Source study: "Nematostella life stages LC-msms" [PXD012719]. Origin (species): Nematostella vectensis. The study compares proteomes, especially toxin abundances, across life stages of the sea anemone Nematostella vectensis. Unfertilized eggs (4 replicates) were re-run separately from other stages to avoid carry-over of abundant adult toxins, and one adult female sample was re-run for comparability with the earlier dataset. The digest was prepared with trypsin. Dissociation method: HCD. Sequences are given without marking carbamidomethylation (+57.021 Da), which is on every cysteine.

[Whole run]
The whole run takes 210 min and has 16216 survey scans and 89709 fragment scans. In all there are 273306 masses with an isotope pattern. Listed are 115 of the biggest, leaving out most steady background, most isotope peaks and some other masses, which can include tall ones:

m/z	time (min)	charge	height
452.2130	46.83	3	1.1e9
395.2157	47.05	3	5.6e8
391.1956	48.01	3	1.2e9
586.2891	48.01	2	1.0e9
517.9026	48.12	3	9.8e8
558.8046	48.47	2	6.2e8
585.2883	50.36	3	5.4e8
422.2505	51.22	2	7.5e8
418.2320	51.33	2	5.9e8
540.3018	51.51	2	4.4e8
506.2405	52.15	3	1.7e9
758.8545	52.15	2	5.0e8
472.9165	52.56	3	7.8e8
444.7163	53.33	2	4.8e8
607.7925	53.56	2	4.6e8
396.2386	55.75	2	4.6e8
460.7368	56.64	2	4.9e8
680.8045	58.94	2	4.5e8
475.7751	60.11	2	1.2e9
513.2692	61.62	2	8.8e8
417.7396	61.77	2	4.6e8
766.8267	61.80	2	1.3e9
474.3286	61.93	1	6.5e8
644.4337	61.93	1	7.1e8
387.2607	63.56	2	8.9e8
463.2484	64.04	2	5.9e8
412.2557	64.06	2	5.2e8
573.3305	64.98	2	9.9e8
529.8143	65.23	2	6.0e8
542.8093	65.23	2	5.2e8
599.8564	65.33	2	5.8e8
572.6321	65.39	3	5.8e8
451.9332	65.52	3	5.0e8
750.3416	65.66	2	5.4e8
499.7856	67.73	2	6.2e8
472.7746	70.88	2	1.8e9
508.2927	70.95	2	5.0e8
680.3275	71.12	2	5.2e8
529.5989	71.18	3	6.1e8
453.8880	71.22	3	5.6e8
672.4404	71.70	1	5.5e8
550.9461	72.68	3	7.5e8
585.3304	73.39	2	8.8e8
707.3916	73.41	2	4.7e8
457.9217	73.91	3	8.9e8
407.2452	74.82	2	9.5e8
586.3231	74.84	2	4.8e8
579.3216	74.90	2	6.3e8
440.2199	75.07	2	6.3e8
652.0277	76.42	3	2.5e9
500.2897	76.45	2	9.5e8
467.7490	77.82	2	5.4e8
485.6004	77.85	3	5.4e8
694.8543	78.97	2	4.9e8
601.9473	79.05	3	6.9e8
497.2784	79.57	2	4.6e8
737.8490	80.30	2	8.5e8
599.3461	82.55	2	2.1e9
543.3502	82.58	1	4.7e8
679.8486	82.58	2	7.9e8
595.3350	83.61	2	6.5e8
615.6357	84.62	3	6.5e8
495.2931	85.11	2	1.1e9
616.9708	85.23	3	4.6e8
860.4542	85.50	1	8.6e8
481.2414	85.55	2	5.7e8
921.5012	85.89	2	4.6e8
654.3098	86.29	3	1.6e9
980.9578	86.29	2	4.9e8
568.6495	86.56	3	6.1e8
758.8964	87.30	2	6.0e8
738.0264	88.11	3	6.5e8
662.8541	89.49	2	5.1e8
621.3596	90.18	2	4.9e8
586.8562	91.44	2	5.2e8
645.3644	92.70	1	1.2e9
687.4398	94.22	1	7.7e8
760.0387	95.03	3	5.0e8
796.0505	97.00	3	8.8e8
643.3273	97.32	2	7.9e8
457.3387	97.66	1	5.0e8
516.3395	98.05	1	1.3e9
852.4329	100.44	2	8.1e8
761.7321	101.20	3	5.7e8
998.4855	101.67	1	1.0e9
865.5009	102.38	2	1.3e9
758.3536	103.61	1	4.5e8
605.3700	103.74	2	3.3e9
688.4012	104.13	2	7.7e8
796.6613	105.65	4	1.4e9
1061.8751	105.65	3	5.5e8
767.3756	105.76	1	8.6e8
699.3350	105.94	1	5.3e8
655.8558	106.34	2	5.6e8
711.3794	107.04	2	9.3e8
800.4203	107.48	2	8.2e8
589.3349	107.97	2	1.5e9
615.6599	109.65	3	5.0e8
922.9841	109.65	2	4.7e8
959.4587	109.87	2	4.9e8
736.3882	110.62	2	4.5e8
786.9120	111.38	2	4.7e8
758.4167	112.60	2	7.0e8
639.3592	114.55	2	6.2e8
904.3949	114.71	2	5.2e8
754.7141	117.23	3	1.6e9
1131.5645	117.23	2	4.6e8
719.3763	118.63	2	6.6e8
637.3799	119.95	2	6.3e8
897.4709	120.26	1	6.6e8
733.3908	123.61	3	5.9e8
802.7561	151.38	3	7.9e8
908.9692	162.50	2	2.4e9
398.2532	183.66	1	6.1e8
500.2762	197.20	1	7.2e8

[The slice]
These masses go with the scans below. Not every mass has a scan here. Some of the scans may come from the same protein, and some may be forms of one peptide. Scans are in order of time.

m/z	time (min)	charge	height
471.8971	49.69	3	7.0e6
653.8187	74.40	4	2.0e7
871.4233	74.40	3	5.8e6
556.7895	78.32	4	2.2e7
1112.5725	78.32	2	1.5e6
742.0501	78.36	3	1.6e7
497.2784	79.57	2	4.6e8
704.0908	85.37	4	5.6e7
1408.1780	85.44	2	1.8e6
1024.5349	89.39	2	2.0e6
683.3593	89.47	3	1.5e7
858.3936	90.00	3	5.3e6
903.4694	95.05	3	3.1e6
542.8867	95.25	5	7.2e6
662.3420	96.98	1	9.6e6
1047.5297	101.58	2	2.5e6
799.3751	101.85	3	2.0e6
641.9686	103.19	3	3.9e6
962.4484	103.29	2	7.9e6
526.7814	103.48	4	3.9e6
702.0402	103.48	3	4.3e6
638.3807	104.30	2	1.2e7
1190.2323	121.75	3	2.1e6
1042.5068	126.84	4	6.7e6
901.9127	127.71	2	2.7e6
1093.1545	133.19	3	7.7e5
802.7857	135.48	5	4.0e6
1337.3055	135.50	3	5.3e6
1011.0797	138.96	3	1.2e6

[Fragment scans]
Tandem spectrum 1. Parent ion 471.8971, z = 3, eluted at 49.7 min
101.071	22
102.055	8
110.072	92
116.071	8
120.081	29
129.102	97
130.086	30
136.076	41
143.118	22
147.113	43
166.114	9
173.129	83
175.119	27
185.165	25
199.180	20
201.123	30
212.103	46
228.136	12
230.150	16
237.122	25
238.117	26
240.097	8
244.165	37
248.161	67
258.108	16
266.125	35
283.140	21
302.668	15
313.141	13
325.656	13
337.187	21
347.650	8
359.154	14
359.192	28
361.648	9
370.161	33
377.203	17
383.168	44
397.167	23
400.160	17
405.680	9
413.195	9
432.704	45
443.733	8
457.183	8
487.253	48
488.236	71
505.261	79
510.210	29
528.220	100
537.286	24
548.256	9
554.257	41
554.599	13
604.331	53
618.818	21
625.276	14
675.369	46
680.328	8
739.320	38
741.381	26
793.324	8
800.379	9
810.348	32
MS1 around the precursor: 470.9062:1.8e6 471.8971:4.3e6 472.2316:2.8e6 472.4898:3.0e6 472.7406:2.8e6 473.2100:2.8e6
Labelled peaks: 147.113 -> y1 +K | 248.161 -> y2 +T | 377.203 -> y3 +E | 505.261 -> y4 +Q | 604.331 -> y5 +V | 302.668 -> y5^2 | 675.369 -> y6 +A | 443.733 -> y8^2 +PN | 266.125 -> b3 +AGH | 413.195 -> b4 +F | 528.220 -> b5 +D | 625.276 -> b6 +P | 313.141 -> b6^2 | 739.320 -> b7 +N | 370.161 -> b7^2 | 810.348 -> b8 +A | 405.680 -> b8^2 | 129.102 -> y1-H2O | 130.086 -> y1-NH3 | 230.150 -> y2-H2O | 116.071 -> y2-NH3^2 | 359.192 -> y3-H2O | 487.253 -> y4-H2O | 488.236 -> y4-NH3 | 510.210 -> b5-H2O | 361.648 -> b7-NH3^2 | 793.324 -> b8-NH3 | 397.167 -> b8-NH3^2 | 101.071 -> a2 | 212.103 -> internal-PN | 228.136 -> internal-VQ | 240.097 -> internal-QE-H2O | 258.108 -> internal-QE | 283.140 -> internal-PNA | 359.154 -> internal-QET | 400.160 -> internal-HFD | 457.183 -> internal-GHFD | 102.055 -> imm(E) | 110.072 -> imm(H) | 120.081 -> imm(F)
Best hit: AGHFDPNAVQETK
ID confidence: 99%
Protein: Spectrin beta chain (NEMVEDRAFT_v1g165235, A7S1C0)

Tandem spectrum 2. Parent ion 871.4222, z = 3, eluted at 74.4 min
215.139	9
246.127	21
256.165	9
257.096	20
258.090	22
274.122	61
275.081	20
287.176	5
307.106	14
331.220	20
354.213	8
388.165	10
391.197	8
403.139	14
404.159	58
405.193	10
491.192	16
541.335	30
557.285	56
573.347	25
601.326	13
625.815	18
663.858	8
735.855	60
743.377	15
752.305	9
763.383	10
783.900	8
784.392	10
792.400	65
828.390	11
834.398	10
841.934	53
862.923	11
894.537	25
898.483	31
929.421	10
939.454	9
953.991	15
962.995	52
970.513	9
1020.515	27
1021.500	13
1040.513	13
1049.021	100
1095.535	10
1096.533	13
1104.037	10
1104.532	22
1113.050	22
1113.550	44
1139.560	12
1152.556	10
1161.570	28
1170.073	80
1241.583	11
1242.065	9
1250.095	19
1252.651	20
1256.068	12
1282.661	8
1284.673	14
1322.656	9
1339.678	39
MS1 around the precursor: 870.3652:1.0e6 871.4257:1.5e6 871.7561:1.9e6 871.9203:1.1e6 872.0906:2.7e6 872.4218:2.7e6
Labelled peaks: 331.220 -> y2 +RR | 573.347 -> y4 +IE | 287.176 -> y4^2 | 557.285 -> y9^2 | 625.815 -> y10^2 +H | 735.855 -> y12^2 +GY | 792.400 -> y13^2 +L | 841.934 -> y14^2 +V | 898.483 -> y15^2 +L | 962.995 -> y16^2 +E | 1020.515 -> y17^2 +D | 1049.021 -> y18^2 +G | 1113.050 -> y19^2 +Q | 1170.073 -> y20^2 +N | 1250.095 -> y21^2 +C | 274.122 -> b2 +IC | 388.165 -> b3 +N | 1096.533 -> y9-NH3 | 953.991 -> y16-H2O^2 | 1040.513 -> y18-NH3^2 | 1104.037 -> y19-H2O^2 | 1104.532 -> y19-NH3^2 | 1241.583 -> y21-NH3^2 | 246.127 -> a2 | 275.081 -> internal-CN | 403.139 -> internal-CNQ | 1113.550 -> y19^2 M+1
Best hit: ICNQGDELVLGYHPQAEDIERR
ID confidence: 99%
Protein: Spectrin beta chain (NEMVEDRAFT_v1g165235, A7S1C0)

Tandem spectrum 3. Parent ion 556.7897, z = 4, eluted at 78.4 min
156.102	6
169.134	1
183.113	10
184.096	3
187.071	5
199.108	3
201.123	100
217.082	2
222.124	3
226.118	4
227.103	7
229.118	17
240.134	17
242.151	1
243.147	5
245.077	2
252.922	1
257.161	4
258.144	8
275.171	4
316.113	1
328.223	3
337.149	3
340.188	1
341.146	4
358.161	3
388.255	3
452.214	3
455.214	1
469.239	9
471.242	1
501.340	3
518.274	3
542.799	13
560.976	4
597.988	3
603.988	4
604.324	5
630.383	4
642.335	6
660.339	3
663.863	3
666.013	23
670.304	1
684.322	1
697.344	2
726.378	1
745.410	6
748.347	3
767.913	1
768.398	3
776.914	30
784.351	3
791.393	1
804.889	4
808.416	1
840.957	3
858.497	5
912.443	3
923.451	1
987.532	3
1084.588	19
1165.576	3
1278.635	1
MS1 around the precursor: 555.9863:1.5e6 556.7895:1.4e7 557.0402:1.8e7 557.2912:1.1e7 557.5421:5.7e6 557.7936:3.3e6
Labelled peaks: 275.171 -> y2 +QK | 388.255 -> y3 +L | 501.340 -> y4 +L | 630.383 -> y5 +E | 745.410 -> y6 +D | 858.497 -> y7 +I | 987.532 -> y8 +E | 1084.588 -> y9 +P | 542.799 -> y9^2 | 663.863 -> y11^2 +NK | 776.914 -> y13^2 +PE | 518.274 -> y13^3 | 840.957 -> y14^2 +K | 560.976 -> y14^3 | 603.988 -> y15^3 +E | 642.335 -> y16^3 +D | 666.013 -> y17^3 +A | 229.118 -> b2 +DL | 257.161 -> y2-H2O | 258.144 -> y2-NH3 | 767.913 -> y13-H2O^2 | 768.398 -> y13-NH3^2 | 201.123 -> a2 | 187.071 -> internal-AD | 199.108 -> internal-PE-CO | 217.082 -> internal-DE-CO | 227.103 -> internal-PE | 242.151 -> internal-LQ | 243.147 -> internal-NK | 245.077 -> internal-DE | 316.113 -> internal-ADE | 340.188 -> internal-PEI | 341.146 -> internal-PEN | 358.161 -> internal-EID | 455.214 -> internal-PEID | 469.239 -> internal-KPEN | 471.242 -> internal-IDEL | 697.344 -> internal-PEIDEL | 604.324 -> y15^3 M+1
Best hit: DLADEKPENKPEIDELLQK
ID confidence: 99%
Protein: Spectrin beta chain (NEMVEDRAFT_v1g165235, A7S1C0)

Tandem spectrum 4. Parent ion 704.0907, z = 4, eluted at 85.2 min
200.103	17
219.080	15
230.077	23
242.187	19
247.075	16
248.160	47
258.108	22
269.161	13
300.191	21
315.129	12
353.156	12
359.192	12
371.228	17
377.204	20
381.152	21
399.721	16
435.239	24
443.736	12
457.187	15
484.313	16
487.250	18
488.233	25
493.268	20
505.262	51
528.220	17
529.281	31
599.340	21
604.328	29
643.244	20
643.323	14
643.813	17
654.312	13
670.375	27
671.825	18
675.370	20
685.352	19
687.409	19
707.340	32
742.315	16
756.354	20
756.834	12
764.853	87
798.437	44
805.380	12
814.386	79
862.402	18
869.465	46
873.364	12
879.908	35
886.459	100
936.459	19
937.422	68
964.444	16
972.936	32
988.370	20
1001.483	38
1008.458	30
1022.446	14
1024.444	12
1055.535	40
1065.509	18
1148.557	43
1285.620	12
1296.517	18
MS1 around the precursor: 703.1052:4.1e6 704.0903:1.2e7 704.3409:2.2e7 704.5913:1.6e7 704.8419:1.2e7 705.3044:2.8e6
Against scan 1, this peptide measures about 1399.66 Da heavier. The peaks in common include scan 1's y2, y3, y4, y5, y6 and y8^2.
Labelled peaks: 248.160 -> y2 +TK | 377.204 -> y3 +E | 505.262 -> y4 +Q | 604.328 -> y5 +V | 675.370 -> y6 +A | 886.459 -> y8 +PN | 443.736 -> y8^2 | 1001.483 -> y9 +D | 1148.557 -> y10 +F | 1285.620 -> y11 +H | 671.825 -> y12^2 +G | 707.340 -> y13^2 +A | 764.853 -> y14^2 +D | 814.386 -> y15^2 +V | 879.908 -> y16^2 +M | 937.422 -> y17^2 +D | 972.936 -> y18^2 +A | 1008.458 -> y19^2 +A | 242.187 -> b2 +LK | 371.228 -> b3 +E | 484.313 -> b4 +L | 599.340 -> b5 +D | 670.375 -> b6 +A | 798.437 -> b7 +Q | 399.721 -> b7^2 | 869.465 -> b8 +A | 435.239 -> b8^2 | 1055.535 -> b10 +AD | 643.323 -> b12^2 +MV | 964.444 -> b18^2 | 359.192 -> y3-H2O | 487.250 -> y4-H2O | 488.233 -> y4-NH3 | 805.380 -> y15-H2O^2 | 756.354 -> b15-NH3^2 | 200.103 -> internal-AQ | 219.080 -> internal-DM-CO | 247.075 -> internal-DM | 258.108 -> internal-QE | 315.129 -> internal-DAQ | 381.152 -> internal-DAGH
Best hit: LKELDAQAADMVDAGHFDPNAVQETK
ID confidence: 99%
Protein: Spectrin beta chain (NEMVEDRAFT_v1g165235, A7S1C0)

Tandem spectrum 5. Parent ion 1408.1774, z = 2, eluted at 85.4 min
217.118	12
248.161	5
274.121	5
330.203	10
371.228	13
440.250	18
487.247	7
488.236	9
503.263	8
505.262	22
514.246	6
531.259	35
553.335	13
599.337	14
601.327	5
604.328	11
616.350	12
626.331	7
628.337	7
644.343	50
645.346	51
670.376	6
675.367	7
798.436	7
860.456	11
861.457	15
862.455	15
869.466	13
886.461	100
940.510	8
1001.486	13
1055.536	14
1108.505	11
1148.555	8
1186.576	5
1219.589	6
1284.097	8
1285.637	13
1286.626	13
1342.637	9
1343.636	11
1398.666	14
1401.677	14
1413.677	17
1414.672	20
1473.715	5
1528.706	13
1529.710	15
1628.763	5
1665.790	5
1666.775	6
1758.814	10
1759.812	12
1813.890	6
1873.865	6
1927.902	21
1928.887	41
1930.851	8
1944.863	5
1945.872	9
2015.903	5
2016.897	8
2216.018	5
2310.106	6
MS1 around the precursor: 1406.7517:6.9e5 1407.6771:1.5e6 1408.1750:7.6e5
Labelled peaks: 248.161 -> y2 +TK | 505.262 -> y4 +QE | 604.328 -> y5 +V | 675.367 -> y6 +A | 886.461 -> y8 +PN | 1001.486 -> y9 +D | 1148.555 -> y10 +F | 1342.637 -> y12 +GH | 1413.677 -> y13 +A | 1758.814 -> y16 +MVD | 1944.863 -> y18 +AD | 2015.903 -> y19 +A | 371.228 -> b3 +LKE | 599.337 -> b5 +LD | 670.376 -> b6 +A | 798.436 -> b7 +Q | 869.466 -> b8 +A | 940.510 -> b9 +A | 1055.536 -> b10 +D | 1186.576 -> b11 +M | 1285.637 -> b12 +V | 1665.790 -> b16 | 1927.902 -> b18 +FD | 487.247 -> y4-H2O | 488.236 -> y4-NH3 | 1398.666 -> p-NH3^2 | 1343.636 -> y12 M+1 | 1414.672 -> y13 M+1 | 1759.812 -> y16 M+1 | 1945.872 -> y18 M+1 | 2016.897 -> y19 M+1
Best hit: LKELDAQAADMVDAGHFDPNAVQETK picked at isotope +2
ID confidence: 99%
Protein: Spectrin beta chain (NEMVEDRAFT_v1g165235, A7S1C0)

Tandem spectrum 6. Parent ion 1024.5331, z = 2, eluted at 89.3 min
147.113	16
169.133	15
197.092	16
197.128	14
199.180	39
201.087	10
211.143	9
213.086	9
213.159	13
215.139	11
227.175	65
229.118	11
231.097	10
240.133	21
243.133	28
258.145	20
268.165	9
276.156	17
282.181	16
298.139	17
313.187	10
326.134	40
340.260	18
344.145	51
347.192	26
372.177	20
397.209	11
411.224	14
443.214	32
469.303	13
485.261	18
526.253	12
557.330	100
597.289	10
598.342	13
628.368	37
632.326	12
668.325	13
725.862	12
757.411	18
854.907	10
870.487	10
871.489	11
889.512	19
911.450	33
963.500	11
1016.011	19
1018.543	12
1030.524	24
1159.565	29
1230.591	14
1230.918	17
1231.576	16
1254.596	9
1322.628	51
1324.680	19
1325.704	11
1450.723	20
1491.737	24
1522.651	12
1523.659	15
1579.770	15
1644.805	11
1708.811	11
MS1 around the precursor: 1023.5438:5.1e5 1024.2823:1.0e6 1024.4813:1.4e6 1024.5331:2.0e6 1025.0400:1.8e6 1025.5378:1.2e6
Labelled peaks: 147.113 -> y1 +K | 276.156 -> y2 +E | 347.192 -> y3 +A | 557.330 -> y5 +PL | 628.368 -> y6 +A | 757.411 -> y7 +E | 870.487 -> y8 +L | 1030.524 -> y9 +C | 1159.565 -> y10 +E | 1322.628 -> y11 +Y | 1450.723 -> y12 +K | 725.862 -> y12^2 | 1579.770 -> y13 +E | 1708.811 -> y14 +E | 854.907 -> y14^2 | 911.450 -> y15^2 +L | 227.175 -> b2 +II | 340.260 -> b3 +L | 469.303 -> b4 +E | 598.342 -> b5 +E | 1018.543 -> b8 +KYE | 1491.737 -> b12 | 258.145 -> y2-H2O | 871.489 -> b7-H2O | 199.180 -> a2 | 1016.011 -> p-NH3^2 | 201.087 -> internal-EA | 211.143 -> internal-PL | 215.139 -> internal-LE-CO | 243.133 -> internal-LE | 282.181 -> internal-APL | 298.139 -> internal-EAP | 372.177 -> internal-LEE | 411.224 -> internal-LEAP | 485.261 -> internal-ILEE
Best hit: IILEEKYECLEAPLAEK
ID confidence: 99%
Protein: Spectrin beta chain (NEMVEDRAFT_v1g165235, A7S1C0)

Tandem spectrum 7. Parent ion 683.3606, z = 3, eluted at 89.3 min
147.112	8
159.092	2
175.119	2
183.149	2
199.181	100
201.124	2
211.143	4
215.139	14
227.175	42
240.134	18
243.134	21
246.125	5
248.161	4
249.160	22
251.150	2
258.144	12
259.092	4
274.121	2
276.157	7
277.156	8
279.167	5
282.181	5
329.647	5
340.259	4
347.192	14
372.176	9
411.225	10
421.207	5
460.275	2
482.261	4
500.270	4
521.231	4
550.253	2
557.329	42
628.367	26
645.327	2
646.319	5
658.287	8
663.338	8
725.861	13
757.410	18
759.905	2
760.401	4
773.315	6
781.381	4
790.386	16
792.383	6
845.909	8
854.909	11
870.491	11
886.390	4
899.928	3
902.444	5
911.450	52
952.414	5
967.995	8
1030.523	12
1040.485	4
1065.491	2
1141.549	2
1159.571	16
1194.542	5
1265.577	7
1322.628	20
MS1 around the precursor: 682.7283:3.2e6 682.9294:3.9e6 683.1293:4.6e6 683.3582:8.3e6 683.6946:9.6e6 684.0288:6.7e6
The same neutral mass as scan 6, at another charge and at about the same time. The peaks in common include scan 6's y7, y8, y9, y10, y11, y12^2, y14^2 and y15^2.
Labelled peaks: 147.112 -> y1 +K | 276.157 -> y2 +E | 347.192 -> y3 +A | 460.275 -> y4 +L | 557.329 -> y5 +P | 279.167 -> y5^2 | 628.367 -> y6 +A | 757.410 -> y7 +E | 870.491 -> y8 +L | 1030.523 -> y9 +C | 1159.571 -> y10 +E | 1322.628 -> y11 +Y | 725.861 -> y12^2 +K | 790.386 -> y13^2 +E | 854.909 -> y14^2 +E | 911.450 -> y15^2 +L | 967.995 -> y16^2 +I | 227.175 -> b2 +II | 340.259 -> b3 +L | 258.144 -> y2-H2O | 1141.549 -> y10-H2O | 781.381 -> y13-H2O^2 | 845.909 -> y14-H2O^2 | 902.444 -> y15-H2O^2 | 199.181 -> a2 | 183.149 -> internal-PL-CO | 211.143 -> internal-PL | 215.139 -> internal-LE-CO | 243.134 -> internal-LE | 246.125 -> internal-CL-CO | 259.092 -> internal-EE | 274.121 -> internal-CL | 282.181 -> internal-APL | 372.176 -> internal-LEE | 411.225 -> internal-LEAP | 421.207 -> internal-EKY | 500.270 -> internal-LEEK | 550.253 -> internal-EEKY
Best hit: IILEEKYECLEAPLAEK
ID confidence: 99%
Protein: Spectrin beta chain (NEMVEDRAFT_v1g165235, A7S1C0)

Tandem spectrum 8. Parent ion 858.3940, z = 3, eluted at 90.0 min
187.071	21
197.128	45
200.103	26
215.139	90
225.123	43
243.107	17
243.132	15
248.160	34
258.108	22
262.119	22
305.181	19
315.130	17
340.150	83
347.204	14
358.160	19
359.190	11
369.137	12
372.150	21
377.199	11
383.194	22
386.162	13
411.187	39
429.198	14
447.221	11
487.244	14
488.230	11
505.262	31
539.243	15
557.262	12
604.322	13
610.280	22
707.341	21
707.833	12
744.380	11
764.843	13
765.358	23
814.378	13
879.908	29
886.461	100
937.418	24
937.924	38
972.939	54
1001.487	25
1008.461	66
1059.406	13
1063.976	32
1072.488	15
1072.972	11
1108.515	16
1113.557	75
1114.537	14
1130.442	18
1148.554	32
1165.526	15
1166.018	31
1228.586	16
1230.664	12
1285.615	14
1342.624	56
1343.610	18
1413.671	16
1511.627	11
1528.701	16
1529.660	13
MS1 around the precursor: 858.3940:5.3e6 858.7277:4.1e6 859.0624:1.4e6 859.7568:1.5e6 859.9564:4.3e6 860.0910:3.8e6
Labelled peaks: 248.160 -> y2 +TK | 377.199 -> y3 +E | 505.262 -> y4 +Q | 604.322 -> y5 +V | 886.461 -> y8 +PNA | 1001.487 -> y9 +D | 1148.554 -> y10 +F | 1285.615 -> y11 +H | 1342.624 -> y12 +G | 1413.671 -> y13 +A | 707.341 -> y13^2 | 1528.701 -> y14 +D | 814.378 -> y15^2 +V | 879.908 -> y16^2 +M | 937.418 -> y17^2 +D | 972.939 -> y18^2 +A | 1008.461 -> y19^2 +A | 1072.488 -> y20^2 +Q | 1165.526 -> y22^2 +DA | 243.132 -> b2 +EL | 358.160 -> b3 +D | 429.198 -> b4 +A | 557.262 -> b5 +Q | 359.190 -> y3-H2O | 487.244 -> y4-H2O | 488.230 -> y4-NH3 | 1063.976 -> y20-NH3^2 | 225.123 -> b2-H2O | 340.150 -> b3-H2O | 411.187 -> b4-H2O | 539.243 -> b5-H2O | 610.280 -> b6-H2O | 215.139 -> a2 | 187.071 -> internal-DA | 200.103 -> internal-AQ | 258.108 -> internal-QE | 315.130 -> internal-DAQ | 937.924 -> y17^2 M+1 | 1166.018 -> y22^2 M+1
Best hit: ELDAQAADMVDAGHFDPNAVQETK picked at isotope +1
ID confidence: 99%
Protein: Spectrin beta chain (NEMVEDRAFT_v1g165235, A7S1C0)

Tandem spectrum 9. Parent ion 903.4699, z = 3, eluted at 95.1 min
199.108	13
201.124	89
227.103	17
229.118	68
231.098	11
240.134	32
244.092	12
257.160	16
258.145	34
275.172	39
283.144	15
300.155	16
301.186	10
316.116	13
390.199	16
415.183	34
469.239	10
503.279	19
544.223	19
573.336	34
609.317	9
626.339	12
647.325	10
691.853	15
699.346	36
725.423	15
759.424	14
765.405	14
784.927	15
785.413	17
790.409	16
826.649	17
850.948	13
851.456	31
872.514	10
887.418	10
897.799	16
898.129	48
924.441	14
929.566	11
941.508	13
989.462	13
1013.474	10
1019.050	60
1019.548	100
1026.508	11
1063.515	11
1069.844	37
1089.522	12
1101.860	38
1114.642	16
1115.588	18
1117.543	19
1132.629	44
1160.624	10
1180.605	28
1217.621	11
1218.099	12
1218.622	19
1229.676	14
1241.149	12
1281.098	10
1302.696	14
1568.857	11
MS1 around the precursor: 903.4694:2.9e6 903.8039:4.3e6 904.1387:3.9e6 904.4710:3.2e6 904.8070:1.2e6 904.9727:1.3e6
Against scan 3, the neutral mass is about 484.26 Da heavier. The peaks in common include scan 3's b2 and y2. Moved by the same mass, divided by the ion's charge: scan 3's y3 to 872.514 (y7 here), y5 to 1114.642 (y9 here), y6 to 1229.676 (y10 here), y9 to 1568.857 (y13 here), y9^2 to 784.927 (y13^2 here).
Labelled peaks: 275.172 -> y2 +QK | 390.199 -> y3 +D | 503.279 -> y4 +L | 759.424 -> y6 +QK | 872.514 -> y7 +L | 1114.642 -> y9 +EL | 1229.676 -> y10 +D | 1568.857 -> y13 +PEI | 784.927 -> y13^2 | 1019.050 -> y17^2 | 229.118 -> b2 +DL | 300.155 -> b3 +A | 415.183 -> b4 +D | 544.223 -> b5 +E | 1217.621 -> b21^2 | 257.160 -> y2-H2O | 258.145 -> y2-NH3 | 201.124 -> a2 | 897.799 -> p-NH3^3 | 316.116 -> internal-ADE | 469.239 -> internal-KPEN | 898.129 -> p-NH3^3 M+1 | 1019.548 -> y17^2 M+1
Best hit: DLADEKPENKPEIDELLQKLDQK
ID confidence: 99%
Protein: Spectrin beta chain (NEMVEDRAFT_v1g165235, A7S1C0)

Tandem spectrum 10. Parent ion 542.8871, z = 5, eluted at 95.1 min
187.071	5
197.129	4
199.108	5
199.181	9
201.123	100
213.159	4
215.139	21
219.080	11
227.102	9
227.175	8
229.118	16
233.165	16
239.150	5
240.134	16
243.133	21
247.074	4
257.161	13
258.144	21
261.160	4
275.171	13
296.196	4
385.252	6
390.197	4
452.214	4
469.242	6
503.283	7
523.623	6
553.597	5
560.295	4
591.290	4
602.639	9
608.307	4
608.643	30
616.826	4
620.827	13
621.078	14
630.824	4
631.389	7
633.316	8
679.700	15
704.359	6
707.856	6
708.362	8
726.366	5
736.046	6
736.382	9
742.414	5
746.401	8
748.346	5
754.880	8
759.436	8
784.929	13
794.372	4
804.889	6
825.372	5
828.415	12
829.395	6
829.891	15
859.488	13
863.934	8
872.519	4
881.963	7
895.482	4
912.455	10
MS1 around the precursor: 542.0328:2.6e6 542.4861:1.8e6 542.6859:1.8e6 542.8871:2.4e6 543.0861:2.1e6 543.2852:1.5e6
Labelled peaks: 275.171 -> y2 +QK | 390.197 -> y3 +D | 503.283 -> y4 +L | 759.436 -> y6 +QK | 872.519 -> y7 +L | 784.929 -> y13^2 | 523.623 -> y13^3 | 679.700 -> y17^3 | 229.118 -> b2 +DL | 736.046 -> b19^3 | 257.161 -> y2-H2O | 258.144 -> y2-NH3 | 742.414 -> y6-NH3 | 201.123 -> a2 | 469.242 -> internal-KPEN | 736.382 -> b19^3 M+1
Best hit: DLADEKPENKPEIDELLQKLDQK picked at isotope +2
ID confidence: 90%
Protein: Spectrin beta chain (NEMVEDRAFT_v1g165235, A7S1C0)

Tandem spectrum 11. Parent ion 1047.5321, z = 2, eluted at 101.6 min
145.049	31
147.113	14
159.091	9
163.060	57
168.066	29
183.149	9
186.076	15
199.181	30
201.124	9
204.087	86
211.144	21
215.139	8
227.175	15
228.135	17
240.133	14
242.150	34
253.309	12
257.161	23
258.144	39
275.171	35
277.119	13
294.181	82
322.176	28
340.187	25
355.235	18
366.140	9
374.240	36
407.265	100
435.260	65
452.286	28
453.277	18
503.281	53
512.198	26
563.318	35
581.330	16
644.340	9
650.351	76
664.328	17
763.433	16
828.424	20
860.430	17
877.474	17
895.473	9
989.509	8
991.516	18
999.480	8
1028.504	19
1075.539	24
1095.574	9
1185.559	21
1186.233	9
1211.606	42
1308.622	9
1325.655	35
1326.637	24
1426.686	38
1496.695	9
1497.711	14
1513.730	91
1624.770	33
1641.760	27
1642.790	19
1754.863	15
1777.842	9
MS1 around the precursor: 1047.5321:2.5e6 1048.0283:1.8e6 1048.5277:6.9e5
Labelled peaks: 147.113 -> y1 +K | 275.171 -> y2 +Q | 374.240 -> y3 +V | 503.281 -> y4 +E | 650.351 -> y5 +F | 763.433 -> y6 +L | 877.474 -> y7 +N | 991.516 -> y8 +N | 1211.606 -> y10 +YG | 1325.655 -> y11 +N | 1426.686 -> y12 +T | 1513.730 -> y13 +S | 1754.863 -> y15 +LQ | 340.187 -> b3 +EPL | 581.330 -> b5 +LQ | 257.161 -> y2-H2O | 258.144 -> y2-NH3 | 1308.622 -> y11-NH3 | 1496.695 -> y13-NH3 | 1624.770 -> y14-NH3 | 322.176 -> b3-H2O | 435.260 -> b4-H2O | 563.318 -> b5-H2O | 1028.504 -> b9-H2O | 183.149 -> internal-PL-CO | 199.181 -> internal-LL-CO | 211.144 -> internal-PL | 227.175 -> internal-LL | 228.135 -> internal-NL | 242.150 -> internal-LQ | 277.119 -> internal-FE | 355.235 -> internal-LLQ | 452.286 -> internal-PLLQ | 1497.711 -> y13-NH3 M+1
Best hit: EPLLQSTNYGNNLFEVQK
ID confidence: 99%
Protein: Spectrin beta chain (NEMVEDRAFT_v1g165235, A7S1C0)

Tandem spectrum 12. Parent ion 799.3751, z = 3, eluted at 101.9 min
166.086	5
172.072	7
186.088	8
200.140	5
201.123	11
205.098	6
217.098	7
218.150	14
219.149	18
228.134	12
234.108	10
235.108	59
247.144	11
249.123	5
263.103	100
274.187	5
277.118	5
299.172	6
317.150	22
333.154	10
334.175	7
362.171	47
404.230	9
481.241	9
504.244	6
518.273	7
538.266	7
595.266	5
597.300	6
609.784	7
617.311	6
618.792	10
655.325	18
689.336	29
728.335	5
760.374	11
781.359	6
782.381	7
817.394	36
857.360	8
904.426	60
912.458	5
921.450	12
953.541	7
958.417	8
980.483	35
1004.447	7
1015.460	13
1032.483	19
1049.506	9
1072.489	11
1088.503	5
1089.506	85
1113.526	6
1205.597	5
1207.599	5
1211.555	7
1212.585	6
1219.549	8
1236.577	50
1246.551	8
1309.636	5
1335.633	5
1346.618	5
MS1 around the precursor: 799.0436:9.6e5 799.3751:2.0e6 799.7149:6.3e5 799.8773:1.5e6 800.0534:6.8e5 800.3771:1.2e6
Labelled peaks: 921.450 -> y7 | 1049.506 -> y8 +Q | 1205.597 -> y10 +GV | 728.335 -> b6 | 857.360 -> b7 +E | 1004.447 -> b8 +F | 595.266 -> b10^2 +NA | 1246.551 -> b11 +G | 904.426 -> y7-NH3 | 1032.483 -> y8-NH3 | 760.374 -> y13-H2O^2
Best hit: DAQRQEEFNAGVQTMQEWVK picked at isotope +2
ID confidence: 80%
Protein: Spectrin beta chain (NEMVEDRAFT_v1g165235, A7S1C0), if the peptide is right

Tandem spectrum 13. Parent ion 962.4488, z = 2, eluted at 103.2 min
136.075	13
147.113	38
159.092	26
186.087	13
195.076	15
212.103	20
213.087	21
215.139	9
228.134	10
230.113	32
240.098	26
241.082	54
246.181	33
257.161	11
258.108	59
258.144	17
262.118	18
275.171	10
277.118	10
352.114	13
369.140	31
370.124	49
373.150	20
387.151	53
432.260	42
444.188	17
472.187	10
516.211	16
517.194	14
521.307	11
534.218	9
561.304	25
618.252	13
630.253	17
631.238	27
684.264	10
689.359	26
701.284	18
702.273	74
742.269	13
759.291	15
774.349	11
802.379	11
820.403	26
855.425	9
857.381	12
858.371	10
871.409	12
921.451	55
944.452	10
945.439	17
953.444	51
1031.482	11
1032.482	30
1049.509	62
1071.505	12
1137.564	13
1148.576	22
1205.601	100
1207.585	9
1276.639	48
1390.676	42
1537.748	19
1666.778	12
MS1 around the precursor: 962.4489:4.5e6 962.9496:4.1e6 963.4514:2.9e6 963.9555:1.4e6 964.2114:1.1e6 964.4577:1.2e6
Labelled peaks: 147.113 -> y1 +K | 246.181 -> y2 +V | 432.260 -> y3 +W | 561.304 -> y4 +E | 689.359 -> y5 +Q | 820.403 -> y6 +M | 921.451 -> y7 +T | 1049.509 -> y8 +Q | 1148.576 -> y9 +V | 1205.601 -> y10 +G | 1276.639 -> y11 +A | 1390.676 -> y12 +N | 1537.748 -> y13 +F | 1666.778 -> y14 +E | 258.108 -> b2 +QE | 387.151 -> b3 +E | 534.218 -> b4 +F | 1032.482 -> y8-NH3 | 240.098 -> b2-H2O | 241.082 -> b2-NH3 | 369.140 -> b3-H2O | 370.124 -> b3-NH3 | 516.211 -> b4-H2O | 517.194 -> b4-NH3 | 630.253 -> b5-H2O | 631.238 -> b5-NH3 | 701.284 -> b6-H2O | 702.273 -> b6-NH3 | 759.291 -> b7-NH3 | 857.381 -> b8-H2O | 858.371 -> b8-NH3 | 230.113 -> a2 | 953.444 -> p-H2O^2 | 186.087 -> internal-NA | 228.134 -> internal-VQ | 262.118 -> internal-FN | 277.118 -> internal-EF | 444.188 -> internal-QEW | 159.092 -> imm(W)
Best hit: QEEFNAGVQTMQEWVK
ID confidence: 99%
Protein: Spectrin beta chain (NEMVEDRAFT_v1g165235, A7S1C0)

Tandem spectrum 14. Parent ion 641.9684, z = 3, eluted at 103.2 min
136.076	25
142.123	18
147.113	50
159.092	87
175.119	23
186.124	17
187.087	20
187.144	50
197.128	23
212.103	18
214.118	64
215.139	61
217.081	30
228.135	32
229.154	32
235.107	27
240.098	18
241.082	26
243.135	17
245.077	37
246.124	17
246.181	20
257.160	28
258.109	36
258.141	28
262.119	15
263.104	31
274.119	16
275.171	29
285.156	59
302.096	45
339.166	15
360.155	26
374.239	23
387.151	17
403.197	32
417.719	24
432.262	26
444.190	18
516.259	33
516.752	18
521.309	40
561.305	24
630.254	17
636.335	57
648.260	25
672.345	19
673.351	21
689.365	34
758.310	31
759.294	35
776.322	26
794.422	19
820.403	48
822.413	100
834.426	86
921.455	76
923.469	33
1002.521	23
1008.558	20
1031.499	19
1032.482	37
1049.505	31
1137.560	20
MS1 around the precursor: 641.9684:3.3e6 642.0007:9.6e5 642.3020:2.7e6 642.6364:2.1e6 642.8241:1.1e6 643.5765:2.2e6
Same neutral mass as scan 13, at another charge and at about the same time. The peaks in common include scan 13's y1, y2, y3, y4, y5, y6, y7 and y8.
Labelled peaks: 147.113 -> y1 +K | 246.181 -> y2 +V | 432.262 -> y3 +W | 561.305 -> y4 +E | 689.365 -> y5 +Q | 820.403 -> y6 +M | 921.455 -> y7 +T | 1049.505 -> y8 +Q | 258.109 -> b2 +QE | 387.151 -> b3 +E | 648.260 -> b5 +FN | 776.322 -> b7 +AG | 229.154 -> y2-NH3 | 1031.499 -> y8-H2O | 1032.482 -> y8-NH3 | 516.259 -> y8-H2O^2 | 240.098 -> b2-H2O | 241.082 -> b2-NH3 | 630.254 -> b5-H2O | 758.310 -> b7-H2O | 759.294 -> b7-NH3 | 228.135 -> internal-AGV | 285.156 -> internal-GVQ | 444.190 -> internal-QEW | 159.092 -> imm(W)
Best hit: QEEFNAGVQTMQEWVK
ID confidence: 99%
Protein: Spectrin beta chain (NEMVEDRAFT_v1g165235, A7S1C0)

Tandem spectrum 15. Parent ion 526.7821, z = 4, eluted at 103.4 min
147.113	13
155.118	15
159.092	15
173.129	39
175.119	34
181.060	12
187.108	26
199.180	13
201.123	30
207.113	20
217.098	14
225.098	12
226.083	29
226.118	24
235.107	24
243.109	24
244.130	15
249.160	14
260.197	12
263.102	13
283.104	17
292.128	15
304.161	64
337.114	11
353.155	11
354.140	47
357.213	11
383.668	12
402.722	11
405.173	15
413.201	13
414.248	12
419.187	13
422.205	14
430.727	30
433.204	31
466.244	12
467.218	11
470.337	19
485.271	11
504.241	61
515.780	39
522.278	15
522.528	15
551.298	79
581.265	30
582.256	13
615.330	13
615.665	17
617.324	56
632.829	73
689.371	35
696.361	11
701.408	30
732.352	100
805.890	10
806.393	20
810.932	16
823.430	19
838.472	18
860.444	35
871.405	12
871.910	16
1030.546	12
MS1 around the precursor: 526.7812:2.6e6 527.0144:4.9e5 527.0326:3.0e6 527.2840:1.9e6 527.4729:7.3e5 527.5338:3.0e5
Labelled peaks: 175.119 -> y1 +R | 304.161 -> y2 +E | 433.204 -> y3 +E | 504.241 -> y4 +A | 617.324 -> y5 +L | 732.352 -> y6 +D | 860.444 -> y7 +K | 430.727 -> y7^2 | 1030.546 -> y9 +GL | 515.780 -> y9^2 | 551.298 -> y10^2 +A | 632.829 -> y11^2 +Y | 689.371 -> y12^2 +L | 810.932 -> y14^2 +DK | 243.109 -> b2 +QN | 225.098 -> b2-H2O | 226.083 -> b2-NH3 | 353.155 -> b3-H2O | 354.140 -> b3-NH3 | 466.244 -> b4-H2O | 581.265 -> b5-H2O | 582.256 -> b5-NH3 | 823.430 -> b7-NH3 | 522.278 -> p-H2O^4 | 522.528 -> p-NH3^4 | 207.113 -> internal-YA-CO | 235.107 -> internal-YA | 244.130 -> internal-DK | 292.128 -> internal-YAG | 357.213 -> internal-IDK | 485.271 -> internal-QIDK
Best hit: QNQIDKLYAGLKDLAEER
ID confidence: 99%
Protein: Spectrin beta chain (NEMVEDRAFT_v1g165235, A7S1C0)

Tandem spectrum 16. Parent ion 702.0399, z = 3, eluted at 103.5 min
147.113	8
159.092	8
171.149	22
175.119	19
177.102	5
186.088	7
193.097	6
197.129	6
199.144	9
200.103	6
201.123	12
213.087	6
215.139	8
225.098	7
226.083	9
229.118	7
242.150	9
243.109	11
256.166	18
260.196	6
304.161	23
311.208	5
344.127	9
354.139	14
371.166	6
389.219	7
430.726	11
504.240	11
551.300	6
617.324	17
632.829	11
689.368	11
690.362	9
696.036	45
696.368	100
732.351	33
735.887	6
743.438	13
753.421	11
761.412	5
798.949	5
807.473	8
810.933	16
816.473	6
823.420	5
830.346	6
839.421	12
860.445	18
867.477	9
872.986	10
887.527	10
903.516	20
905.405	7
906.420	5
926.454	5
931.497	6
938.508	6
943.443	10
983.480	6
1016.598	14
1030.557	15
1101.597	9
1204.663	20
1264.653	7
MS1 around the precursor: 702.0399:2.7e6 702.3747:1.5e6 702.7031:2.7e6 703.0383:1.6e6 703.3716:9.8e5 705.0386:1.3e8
The same neutral mass as scan 15, in a different charge state and at about the same time. The peaks in common include scan 15's y6, y7, y7^2, y9, y10^2, y11^2, y12^2 and y14^2.
Labelled peaks: 175.119 -> y1 +R | 304.161 -> y2 +E | 504.240 -> y4 +AE | 617.324 -> y5 +L | 732.351 -> y6 +D | 860.445 -> y7 +K | 430.726 -> y7^2 | 1030.557 -> y9 +GL | 1101.597 -> y10 +A | 551.300 -> y10^2 | 1264.653 -> y11 +Y | 632.829 -> y11^2 | 689.368 -> y12^2 +L | 753.421 -> y13^2 +K | 810.933 -> y14^2 +D | 867.477 -> y15^2 +I | 931.497 -> y16^2 +Q | 243.109 -> b2 +QN | 371.166 -> b3 +Q | 225.098 -> b2-H2O | 226.083 -> b2-NH3 | 354.139 -> b3-NH3 | 823.420 -> b7-NH3 | 735.887 -> b13-NH3^2 | 696.036 -> p-H2O^3 | 696.368 -> p-NH3^3 | 201.123 -> internal-ID-CO | 229.118 -> internal-ID | 242.150 -> internal-QI
Best hit: QNQIDKLYAGLKDLAEER
ID confidence: 99%
Protein: Spectrin beta chain (NEMVEDRAFT_v1g165235, A7S1C0)

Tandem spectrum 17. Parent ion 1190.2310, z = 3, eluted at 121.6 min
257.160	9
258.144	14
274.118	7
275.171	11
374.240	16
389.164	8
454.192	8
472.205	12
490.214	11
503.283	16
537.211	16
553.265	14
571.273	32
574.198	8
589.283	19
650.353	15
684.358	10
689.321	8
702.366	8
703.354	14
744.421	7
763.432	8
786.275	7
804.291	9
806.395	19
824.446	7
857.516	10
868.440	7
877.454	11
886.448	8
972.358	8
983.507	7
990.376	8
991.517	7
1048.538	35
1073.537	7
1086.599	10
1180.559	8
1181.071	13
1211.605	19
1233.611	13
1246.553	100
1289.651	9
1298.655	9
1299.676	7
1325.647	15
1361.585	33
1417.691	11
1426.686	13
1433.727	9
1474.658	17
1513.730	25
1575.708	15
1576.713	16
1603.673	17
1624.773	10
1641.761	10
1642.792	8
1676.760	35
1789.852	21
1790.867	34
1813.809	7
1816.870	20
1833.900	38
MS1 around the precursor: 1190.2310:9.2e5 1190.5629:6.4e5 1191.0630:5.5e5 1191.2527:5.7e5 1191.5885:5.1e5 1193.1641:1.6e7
Labelled peaks: 275.171 -> y2 +QK | 374.240 -> y3 +V | 503.283 -> y4 +E | 650.353 -> y5 +F | 763.432 -> y6 +L | 991.517 -> y8 +NN | 1048.538 -> y9 +G | 1211.605 -> y10 +Y | 1325.647 -> y11 +N | 1426.686 -> y12 +T | 1513.730 -> y13 +S | 1641.761 -> y14 +Q | 1289.651 -> y22^2 | 574.198 -> b5 | 804.291 -> b7 +ET | 990.376 -> b8 +W | 1603.673 -> b13 | 1813.809 -> b15 +PL | 257.160 -> y2-H2O | 258.144 -> y2-NH3 | 1624.773 -> y14-NH3 | 786.275 -> b7-H2O | 972.358 -> b8-H2O
Best hit: DVDDEETWINEKEPLLQSTNYGNNLFEVQK picked at isotope +1
ID confidence: 60%
Alternative assignments: DVDDEETWINEKEPLLQ(deam)STNYGNNLFEVQK, 35%
Protein: Spectrin beta chain (NEMVEDRAFT_v1g165235, A7S1C0)

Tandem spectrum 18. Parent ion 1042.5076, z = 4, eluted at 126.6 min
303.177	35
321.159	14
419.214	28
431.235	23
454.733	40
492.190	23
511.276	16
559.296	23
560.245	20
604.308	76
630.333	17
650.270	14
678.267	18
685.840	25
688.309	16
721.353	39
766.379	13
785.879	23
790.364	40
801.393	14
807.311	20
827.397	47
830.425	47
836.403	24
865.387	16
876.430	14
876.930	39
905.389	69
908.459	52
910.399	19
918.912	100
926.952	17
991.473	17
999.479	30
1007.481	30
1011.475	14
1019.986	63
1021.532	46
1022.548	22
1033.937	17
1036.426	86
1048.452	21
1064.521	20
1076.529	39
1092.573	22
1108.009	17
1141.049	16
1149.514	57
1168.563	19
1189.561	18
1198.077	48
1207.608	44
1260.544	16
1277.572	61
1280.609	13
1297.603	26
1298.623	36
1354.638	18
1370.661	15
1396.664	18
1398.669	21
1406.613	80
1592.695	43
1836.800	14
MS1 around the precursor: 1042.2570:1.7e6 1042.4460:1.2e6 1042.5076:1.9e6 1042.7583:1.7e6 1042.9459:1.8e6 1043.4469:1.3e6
Labelled peaks: 830.425 -> y7 | 1168.563 -> y10 +SNH | 1297.603 -> y11 +E | 1396.664 -> y12 +V | 876.430 -> y16^2 | 926.952 -> y17^2 +T | 991.473 -> y18^2 +E | 1019.986 -> y19^2 +G | 1076.529 -> y20^2 +L | 1141.049 -> y21^2 +E | 1198.077 -> y22^2 +N | 766.379 -> b6 | 419.214 -> b7^2 +A | 908.459 -> b8 +A | 454.733 -> b8^2 | 1021.532 -> b9 +I | 511.276 -> b9^2 | 1092.573 -> b10 +A | 1207.608 -> b11 +D | 604.308 -> b11^2 | 1370.661 -> b12 +Y | 685.840 -> b12^2 | 721.353 -> b13^2 +A | 785.879 -> b14^2 +E | 836.403 -> b15^2 +T | 1007.481 -> b18^2 +VNE | 1011.475 -> y19-NH3^2 | 1189.561 -> y22-NH3^2 | 827.397 -> b15-H2O^2 | 876.930 -> b16-H2O^2
Best hit: RHETLEAAIADYAETVNELGETANGLVESNHPESEQIK picked at isotope +2
ID confidence: 98%
Protein: Spectrin beta chain (NEMVEDRAFT_v1g165235, A7S1C0)

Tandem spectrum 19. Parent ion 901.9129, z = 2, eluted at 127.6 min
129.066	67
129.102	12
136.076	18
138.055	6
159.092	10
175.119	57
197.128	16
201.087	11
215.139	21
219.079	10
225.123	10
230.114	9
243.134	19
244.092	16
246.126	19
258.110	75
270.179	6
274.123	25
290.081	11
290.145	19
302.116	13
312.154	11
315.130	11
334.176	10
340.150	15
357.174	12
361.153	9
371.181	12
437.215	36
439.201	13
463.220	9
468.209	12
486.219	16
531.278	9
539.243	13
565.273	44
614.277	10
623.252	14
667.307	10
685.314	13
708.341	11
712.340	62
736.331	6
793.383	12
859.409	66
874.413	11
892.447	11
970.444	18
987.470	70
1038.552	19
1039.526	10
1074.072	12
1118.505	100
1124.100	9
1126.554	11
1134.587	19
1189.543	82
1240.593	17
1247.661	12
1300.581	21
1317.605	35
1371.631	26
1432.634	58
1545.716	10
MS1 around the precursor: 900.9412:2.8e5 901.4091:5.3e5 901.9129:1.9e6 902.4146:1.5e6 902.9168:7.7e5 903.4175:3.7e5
Labelled peaks: 175.119 -> y1 +R | 290.145 -> y2 +D | 437.215 -> y3 +F | 565.273 -> y4 +Q | 712.340 -> y5 +F | 859.409 -> y6 +F | 987.470 -> y7 +Q | 1118.505 -> y8 +M | 1189.543 -> y9 +A | 1317.605 -> y10 +Q | 1432.634 -> y11 +D | 1545.716 -> y12 +L | 129.066 -> b2 +GA | 258.110 -> b3 +E | 486.219 -> b5 +LD | 614.277 -> b6 +Q | 685.314 -> b7 +A | 970.444 -> y7-NH3 | 1300.581 -> y10-NH3 | 468.209 -> b5-H2O | 667.307 -> b7-H2O | 230.114 -> a3 | 201.087 -> internal-AE | 215.139 -> internal-EL-CO | 225.123 -> internal-EL-H2O | 243.134 -> internal-EL | 244.092 -> internal-DQ | 315.130 -> internal-DQA | 357.174 -> internal-LDQ
Best hit: GAELDQAMQFFQFDR
ID confidence: 99%
Protein: Spectrin beta chain (NEMVEDRAFT_v1g165235, A7S1C0)

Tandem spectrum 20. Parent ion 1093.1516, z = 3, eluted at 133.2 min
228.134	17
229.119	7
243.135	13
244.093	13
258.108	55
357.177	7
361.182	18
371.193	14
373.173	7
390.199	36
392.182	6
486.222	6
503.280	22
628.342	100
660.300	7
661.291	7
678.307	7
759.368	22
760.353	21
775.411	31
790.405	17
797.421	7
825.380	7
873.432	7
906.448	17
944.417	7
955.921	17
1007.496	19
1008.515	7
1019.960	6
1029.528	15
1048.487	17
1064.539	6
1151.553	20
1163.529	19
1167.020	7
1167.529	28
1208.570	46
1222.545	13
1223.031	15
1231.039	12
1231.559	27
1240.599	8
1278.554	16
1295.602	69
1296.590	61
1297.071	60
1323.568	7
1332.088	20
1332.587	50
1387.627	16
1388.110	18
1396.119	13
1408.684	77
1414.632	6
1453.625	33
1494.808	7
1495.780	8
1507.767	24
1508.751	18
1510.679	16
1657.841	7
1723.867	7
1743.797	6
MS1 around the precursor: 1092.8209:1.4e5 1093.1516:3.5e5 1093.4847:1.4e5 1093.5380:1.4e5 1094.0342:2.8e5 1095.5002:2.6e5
Labelled peaks: 390.199 -> y3 +NEK | 503.280 -> y4 +I | 790.405 -> y6 +TW | 1048.487 -> y8 +EE | 1163.529 -> y9 +D | 1278.554 -> y10 +D | 955.921 -> y15^2 | 1019.960 -> y16^2 +Q | 1167.020 -> y18^2 +FF | 1231.039 -> y19^2 +Q | 1296.590 -> y20^2 +M | 1332.088 -> y21^2 +A | 1396.119 -> y22^2 +Q | 1453.625 -> y23^2 +D | 258.108 -> b3 +GAE | 371.193 -> b4 +L | 486.222 -> b5 +D | 944.417 -> b9 | 373.173 -> y3-NH3 | 1222.545 -> y19-NH3^2 | 1323.568 -> y21-NH3^2 | 1387.627 -> y22-NH3^2 | 357.177 -> internal-LDQ | 1167.529 -> y18^2 M+1 | 1332.587 -> y21^2 M+1
Best hit: GAELDQAMQFFQFDRDVDDEETWINEK picked at isotope +1
ID confidence: 99%
Protein: Spectrin beta chain (NEMVEDRAFT_v1g165235, A7S1C0)

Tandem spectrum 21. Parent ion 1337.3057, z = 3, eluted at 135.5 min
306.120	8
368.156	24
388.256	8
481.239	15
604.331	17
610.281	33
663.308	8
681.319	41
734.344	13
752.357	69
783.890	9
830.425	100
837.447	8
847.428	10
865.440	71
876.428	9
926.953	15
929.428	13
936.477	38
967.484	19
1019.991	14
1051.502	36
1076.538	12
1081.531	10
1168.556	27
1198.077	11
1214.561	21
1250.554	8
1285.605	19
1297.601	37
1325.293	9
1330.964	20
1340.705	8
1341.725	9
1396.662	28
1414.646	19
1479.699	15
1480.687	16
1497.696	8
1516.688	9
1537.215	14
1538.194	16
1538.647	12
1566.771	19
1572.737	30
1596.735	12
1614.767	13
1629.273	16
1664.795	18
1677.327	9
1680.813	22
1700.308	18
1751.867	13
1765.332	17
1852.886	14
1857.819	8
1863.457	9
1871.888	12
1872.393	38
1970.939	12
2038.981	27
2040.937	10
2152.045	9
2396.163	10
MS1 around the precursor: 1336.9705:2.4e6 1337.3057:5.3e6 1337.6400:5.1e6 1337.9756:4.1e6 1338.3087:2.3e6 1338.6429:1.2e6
Labelled peaks: 388.256 -> y3 +QIK | 604.331 -> y5 +SE | 830.425 -> y7 +PE | 967.484 -> y8 +H | 1081.531 -> y9 +N | 1168.556 -> y10 +S | 1297.601 -> y11 +E | 1396.662 -> y12 +V | 1566.771 -> y14 +GL | 783.890 -> y14^2 | 1680.813 -> y15 +N | 1751.867 -> y16 +A | 876.428 -> y16^2 | 1852.886 -> y17 +T | 926.953 -> y17^2 | 2038.981 -> y19 +GE | 1019.991 -> y19^2 | 2152.045 -> y20 +L | 1076.538 -> y20^2 | 1198.077 -> y22^2 +NE | 1479.699 -> y27^2 | 1537.215 -> y28^2 +D | 1572.737 -> y29^2 +A | 1629.273 -> y30^2 +I | 1664.795 -> y31^2 +A | 1700.308 -> y32^2 +A | 1871.888 -> y35^2 +TLE | 368.156 -> b3 +HET | 481.239 -> b4 +L | 610.281 -> b5 +E | 681.319 -> b6 +A | 752.357 -> b7 +A | 865.440 -> b8 +I | 936.477 -> b9 +A | 1051.502 -> b10 +D | 1214.561 -> b11 +Y | 1285.605 -> b12 +A | 1414.646 -> b13 +E | 1614.767 -> b15 +TV | 929.428 -> b17^2 +NE | 1970.939 -> b18 +L | 663.308 -> b6-H2O | 734.344 -> b7-H2O | 847.428 -> b8-H2O | 1497.696 -> b14-H2O | 1596.735 -> b15-H2O | 837.447 -> a8 | 1330.964 -> p-H2O^3 | 1872.393 -> y35^2 M+1
Best hit: HETLEAAIADYAETVNELGETANGLVESNHPESEQIK picked at isotope +1
ID confidence: 99%
Protein: Spectrin beta chain (NEMVEDRAFT_v1g165235, A7S1C0)

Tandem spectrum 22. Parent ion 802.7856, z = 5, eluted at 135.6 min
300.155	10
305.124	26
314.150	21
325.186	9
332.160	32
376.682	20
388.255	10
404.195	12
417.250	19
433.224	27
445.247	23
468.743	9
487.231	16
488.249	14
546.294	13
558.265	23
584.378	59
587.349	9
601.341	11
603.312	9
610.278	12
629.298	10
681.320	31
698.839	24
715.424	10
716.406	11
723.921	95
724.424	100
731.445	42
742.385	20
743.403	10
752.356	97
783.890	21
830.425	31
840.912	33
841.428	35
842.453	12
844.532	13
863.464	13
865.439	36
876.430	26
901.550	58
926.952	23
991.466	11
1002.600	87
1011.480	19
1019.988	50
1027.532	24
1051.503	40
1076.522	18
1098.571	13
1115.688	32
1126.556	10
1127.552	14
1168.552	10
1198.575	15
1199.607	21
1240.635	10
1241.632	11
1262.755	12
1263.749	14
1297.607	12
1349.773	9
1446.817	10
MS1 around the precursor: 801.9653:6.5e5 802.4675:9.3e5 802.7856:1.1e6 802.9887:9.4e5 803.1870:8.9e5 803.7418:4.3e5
Labelled peaks: 388.255 -> y3 +QIK | 830.425 -> y7 | 1168.552 -> y10 +SNH | 1297.607 -> y11 +E | 698.839 -> y12^2 +V | 783.890 -> y14^2 +GL | 840.912 -> y15^2 +N | 876.430 -> y16^2 +A | 926.952 -> y17^2 +T | 991.466 -> y18^2 +E | 1019.988 -> y19^2 +G | 1076.522 -> y20^2 +L | 610.278 -> b5 | 681.320 -> b6 +A | 752.356 -> b7 +A | 376.682 -> b7^2 | 865.439 -> b8 +I | 433.224 -> b8^2 | 468.743 -> b9^2 +A | 1051.503 -> b10 +D | 1011.480 -> y19-NH3^2 | 332.160 -> b6-H2O^2 | 300.155 -> internal-IAD
Best hit: HETLEAAIADYAETVNELGETANGLVESNHPESEQIK picked at isotope +1
ID confidence: 85%
Alternative assignments: HETLEAAIADYAETVN(deam)ELGETANGLVESNHPESEQIK, 10%
Protein: Spectrin beta chain (NEMVEDRAFT_v1g165235, A7S1C0)

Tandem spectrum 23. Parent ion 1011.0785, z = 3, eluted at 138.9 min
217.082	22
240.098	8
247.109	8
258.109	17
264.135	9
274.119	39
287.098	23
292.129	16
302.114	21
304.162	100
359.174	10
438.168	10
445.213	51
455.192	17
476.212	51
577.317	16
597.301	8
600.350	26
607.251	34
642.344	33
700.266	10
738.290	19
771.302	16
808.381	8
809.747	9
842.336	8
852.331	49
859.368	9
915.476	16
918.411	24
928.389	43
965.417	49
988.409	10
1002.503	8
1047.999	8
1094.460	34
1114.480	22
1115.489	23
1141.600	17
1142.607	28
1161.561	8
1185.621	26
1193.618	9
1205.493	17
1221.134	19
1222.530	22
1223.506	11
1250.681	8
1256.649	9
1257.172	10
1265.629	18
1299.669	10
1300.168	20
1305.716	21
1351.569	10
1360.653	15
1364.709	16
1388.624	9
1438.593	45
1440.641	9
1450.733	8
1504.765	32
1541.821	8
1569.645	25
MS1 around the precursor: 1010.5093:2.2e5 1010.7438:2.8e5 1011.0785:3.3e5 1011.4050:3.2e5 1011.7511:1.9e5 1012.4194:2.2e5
Labelled peaks: 304.162 -> y2 +ER | 476.212 -> y4 +GD | 607.251 -> y5 +M | 738.290 -> y6 +M | 852.331 -> y7 +N | 965.417 -> y8 +L | 1094.460 -> y9 +E | 1222.530 -> y10 +Q | 1351.569 -> y11 +E | 1438.593 -> y12 +S | 1569.645 -> y13 +M | 292.129 -> b2 +QY | 455.192 -> b3 +Y | 859.368 -> b7 | 988.409 -> b8 +E | 1205.493 -> y10-NH3 | 274.119 -> b2-H2O | 438.168 -> b3-NH3 | 700.266 -> b5-NH3 | 771.302 -> b6-NH3 | 842.336 -> b7-NH3 | 264.135 -> a2 | 217.082 -> internal-ES | 240.098 -> internal-EQ-H2O | 258.109 -> internal-EQ | 359.174 -> internal-LNM
Best hit: QYYFDAAEAESWMSEQELNMMGDER picked at isotope +1
ID confidence: 99%
Protein: Spectrin beta chain (NEMVEDRAFT_v1g165235, A7S1C0)

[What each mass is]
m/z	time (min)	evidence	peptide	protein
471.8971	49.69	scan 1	AGHFDPNAVQETK	Spectrin beta chain (A7S1C0)
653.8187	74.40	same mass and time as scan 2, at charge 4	ICNQGDELVLGYHPQAEDIERR	Spectrin beta chain (A7S1C0)
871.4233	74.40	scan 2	ICNQGDELVLGYHPQAEDIERR	Spectrin beta chain (A7S1C0)
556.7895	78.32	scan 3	DLADEKPENKPEIDELLQK	Spectrin beta chain (A7S1C0)
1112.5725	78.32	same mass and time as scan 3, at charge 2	DLADEKPENKPEIDELLQK	Spectrin beta chain (A7S1C0)
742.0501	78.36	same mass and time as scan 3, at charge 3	DLADEKPENKPEIDELLQK	Spectrin beta chain (A7S1C0)
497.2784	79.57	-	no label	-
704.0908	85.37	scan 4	LKELDAQAADMVDAGHFDPNAVQETK	Spectrin beta chain (A7S1C0)
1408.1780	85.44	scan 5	LKELDAQAADMVDAGHFDPNAVQETK picked at isotope +2	Spectrin beta chain (A7S1C0)
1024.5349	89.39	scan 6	IILEEKYECLEAPLAEK	Spectrin beta chain (A7S1C0)
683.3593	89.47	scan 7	IILEEKYECLEAPLAEK	Spectrin beta chain (A7S1C0)
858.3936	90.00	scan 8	ELDAQAADMVDAGHFDPNAVQETK picked at isotope +1	Spectrin beta chain (A7S1C0)
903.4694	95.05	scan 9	DLADEKPENKPEIDELLQKLDQK	Spectrin beta chain (A7S1C0)
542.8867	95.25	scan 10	DLADEKPENKPEIDELLQKLDQK picked at isotope +2	Spectrin beta chain (A7S1C0)
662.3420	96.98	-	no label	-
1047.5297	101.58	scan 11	EPLLQSTNYGNNLFEVQK	Spectrin beta chain (A7S1C0)
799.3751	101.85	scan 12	DAQRQEEFNAGVQTMQEWVK picked at isotope +2 (uncertain)	Spectrin beta chain (A7S1C0), if the peptide is right
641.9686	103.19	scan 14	QEEFNAGVQTMQEWVK	Spectrin beta chain (A7S1C0)
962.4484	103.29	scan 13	QEEFNAGVQTMQEWVK	Spectrin beta chain (A7S1C0)
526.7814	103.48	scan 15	QNQIDKLYAGLKDLAEER	Spectrin beta chain (A7S1C0)
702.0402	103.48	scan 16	QNQIDKLYAGLKDLAEER	Spectrin beta chain (A7S1C0)
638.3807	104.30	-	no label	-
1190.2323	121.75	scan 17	DVDDEETWINEKEPLLQSTNYGNNLFEVQK picked at isotope +1 (uncertain)	Spectrin beta chain (A7S1C0)
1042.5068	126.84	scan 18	RHETLEAAIADYAETVNELGETANGLVESNHPESEQIK picked at isotope +2	Spectrin beta chain (A7S1C0)
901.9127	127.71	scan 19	GAELDQAMQFFQFDR	Spectrin beta chain (A7S1C0)
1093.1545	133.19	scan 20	GAELDQAMQFFQFDRDVDDEETWINEK picked at isotope +1	Spectrin beta chain (A7S1C0)
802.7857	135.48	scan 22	HETLEAAIADYAETVNELGETANGLVESNHPESEQIK picked at isotope +1	Spectrin beta chain (A7S1C0)
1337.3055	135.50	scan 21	HETLEAAIADYAETVNELGETANGLVESNHPESEQIK picked at isotope +1	Spectrin beta chain (A7S1C0)
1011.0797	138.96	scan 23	QYYFDAAEAESWMSEQELNMMGDER picked at isotope +1	Spectrin beta chain (A7S1C0)

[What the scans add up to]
- Scans 1, 2, 3, 4, 5, 6, 7, 8, 9, 10, 11, 13, 14, 15, 16, 17, 18, 19, 20, 21, 22 and 23: 16 peptides of Spectrin beta chain (NEMVEDRAFT_v1g165235, A7S1C0). These scans cover residues 1319-1341, 1362-1377, 1416-1503, 1525-1546, 1576-1600, 1613-1650 and 1653-1670 of its 2297 residues. Scan 12 may belong here too.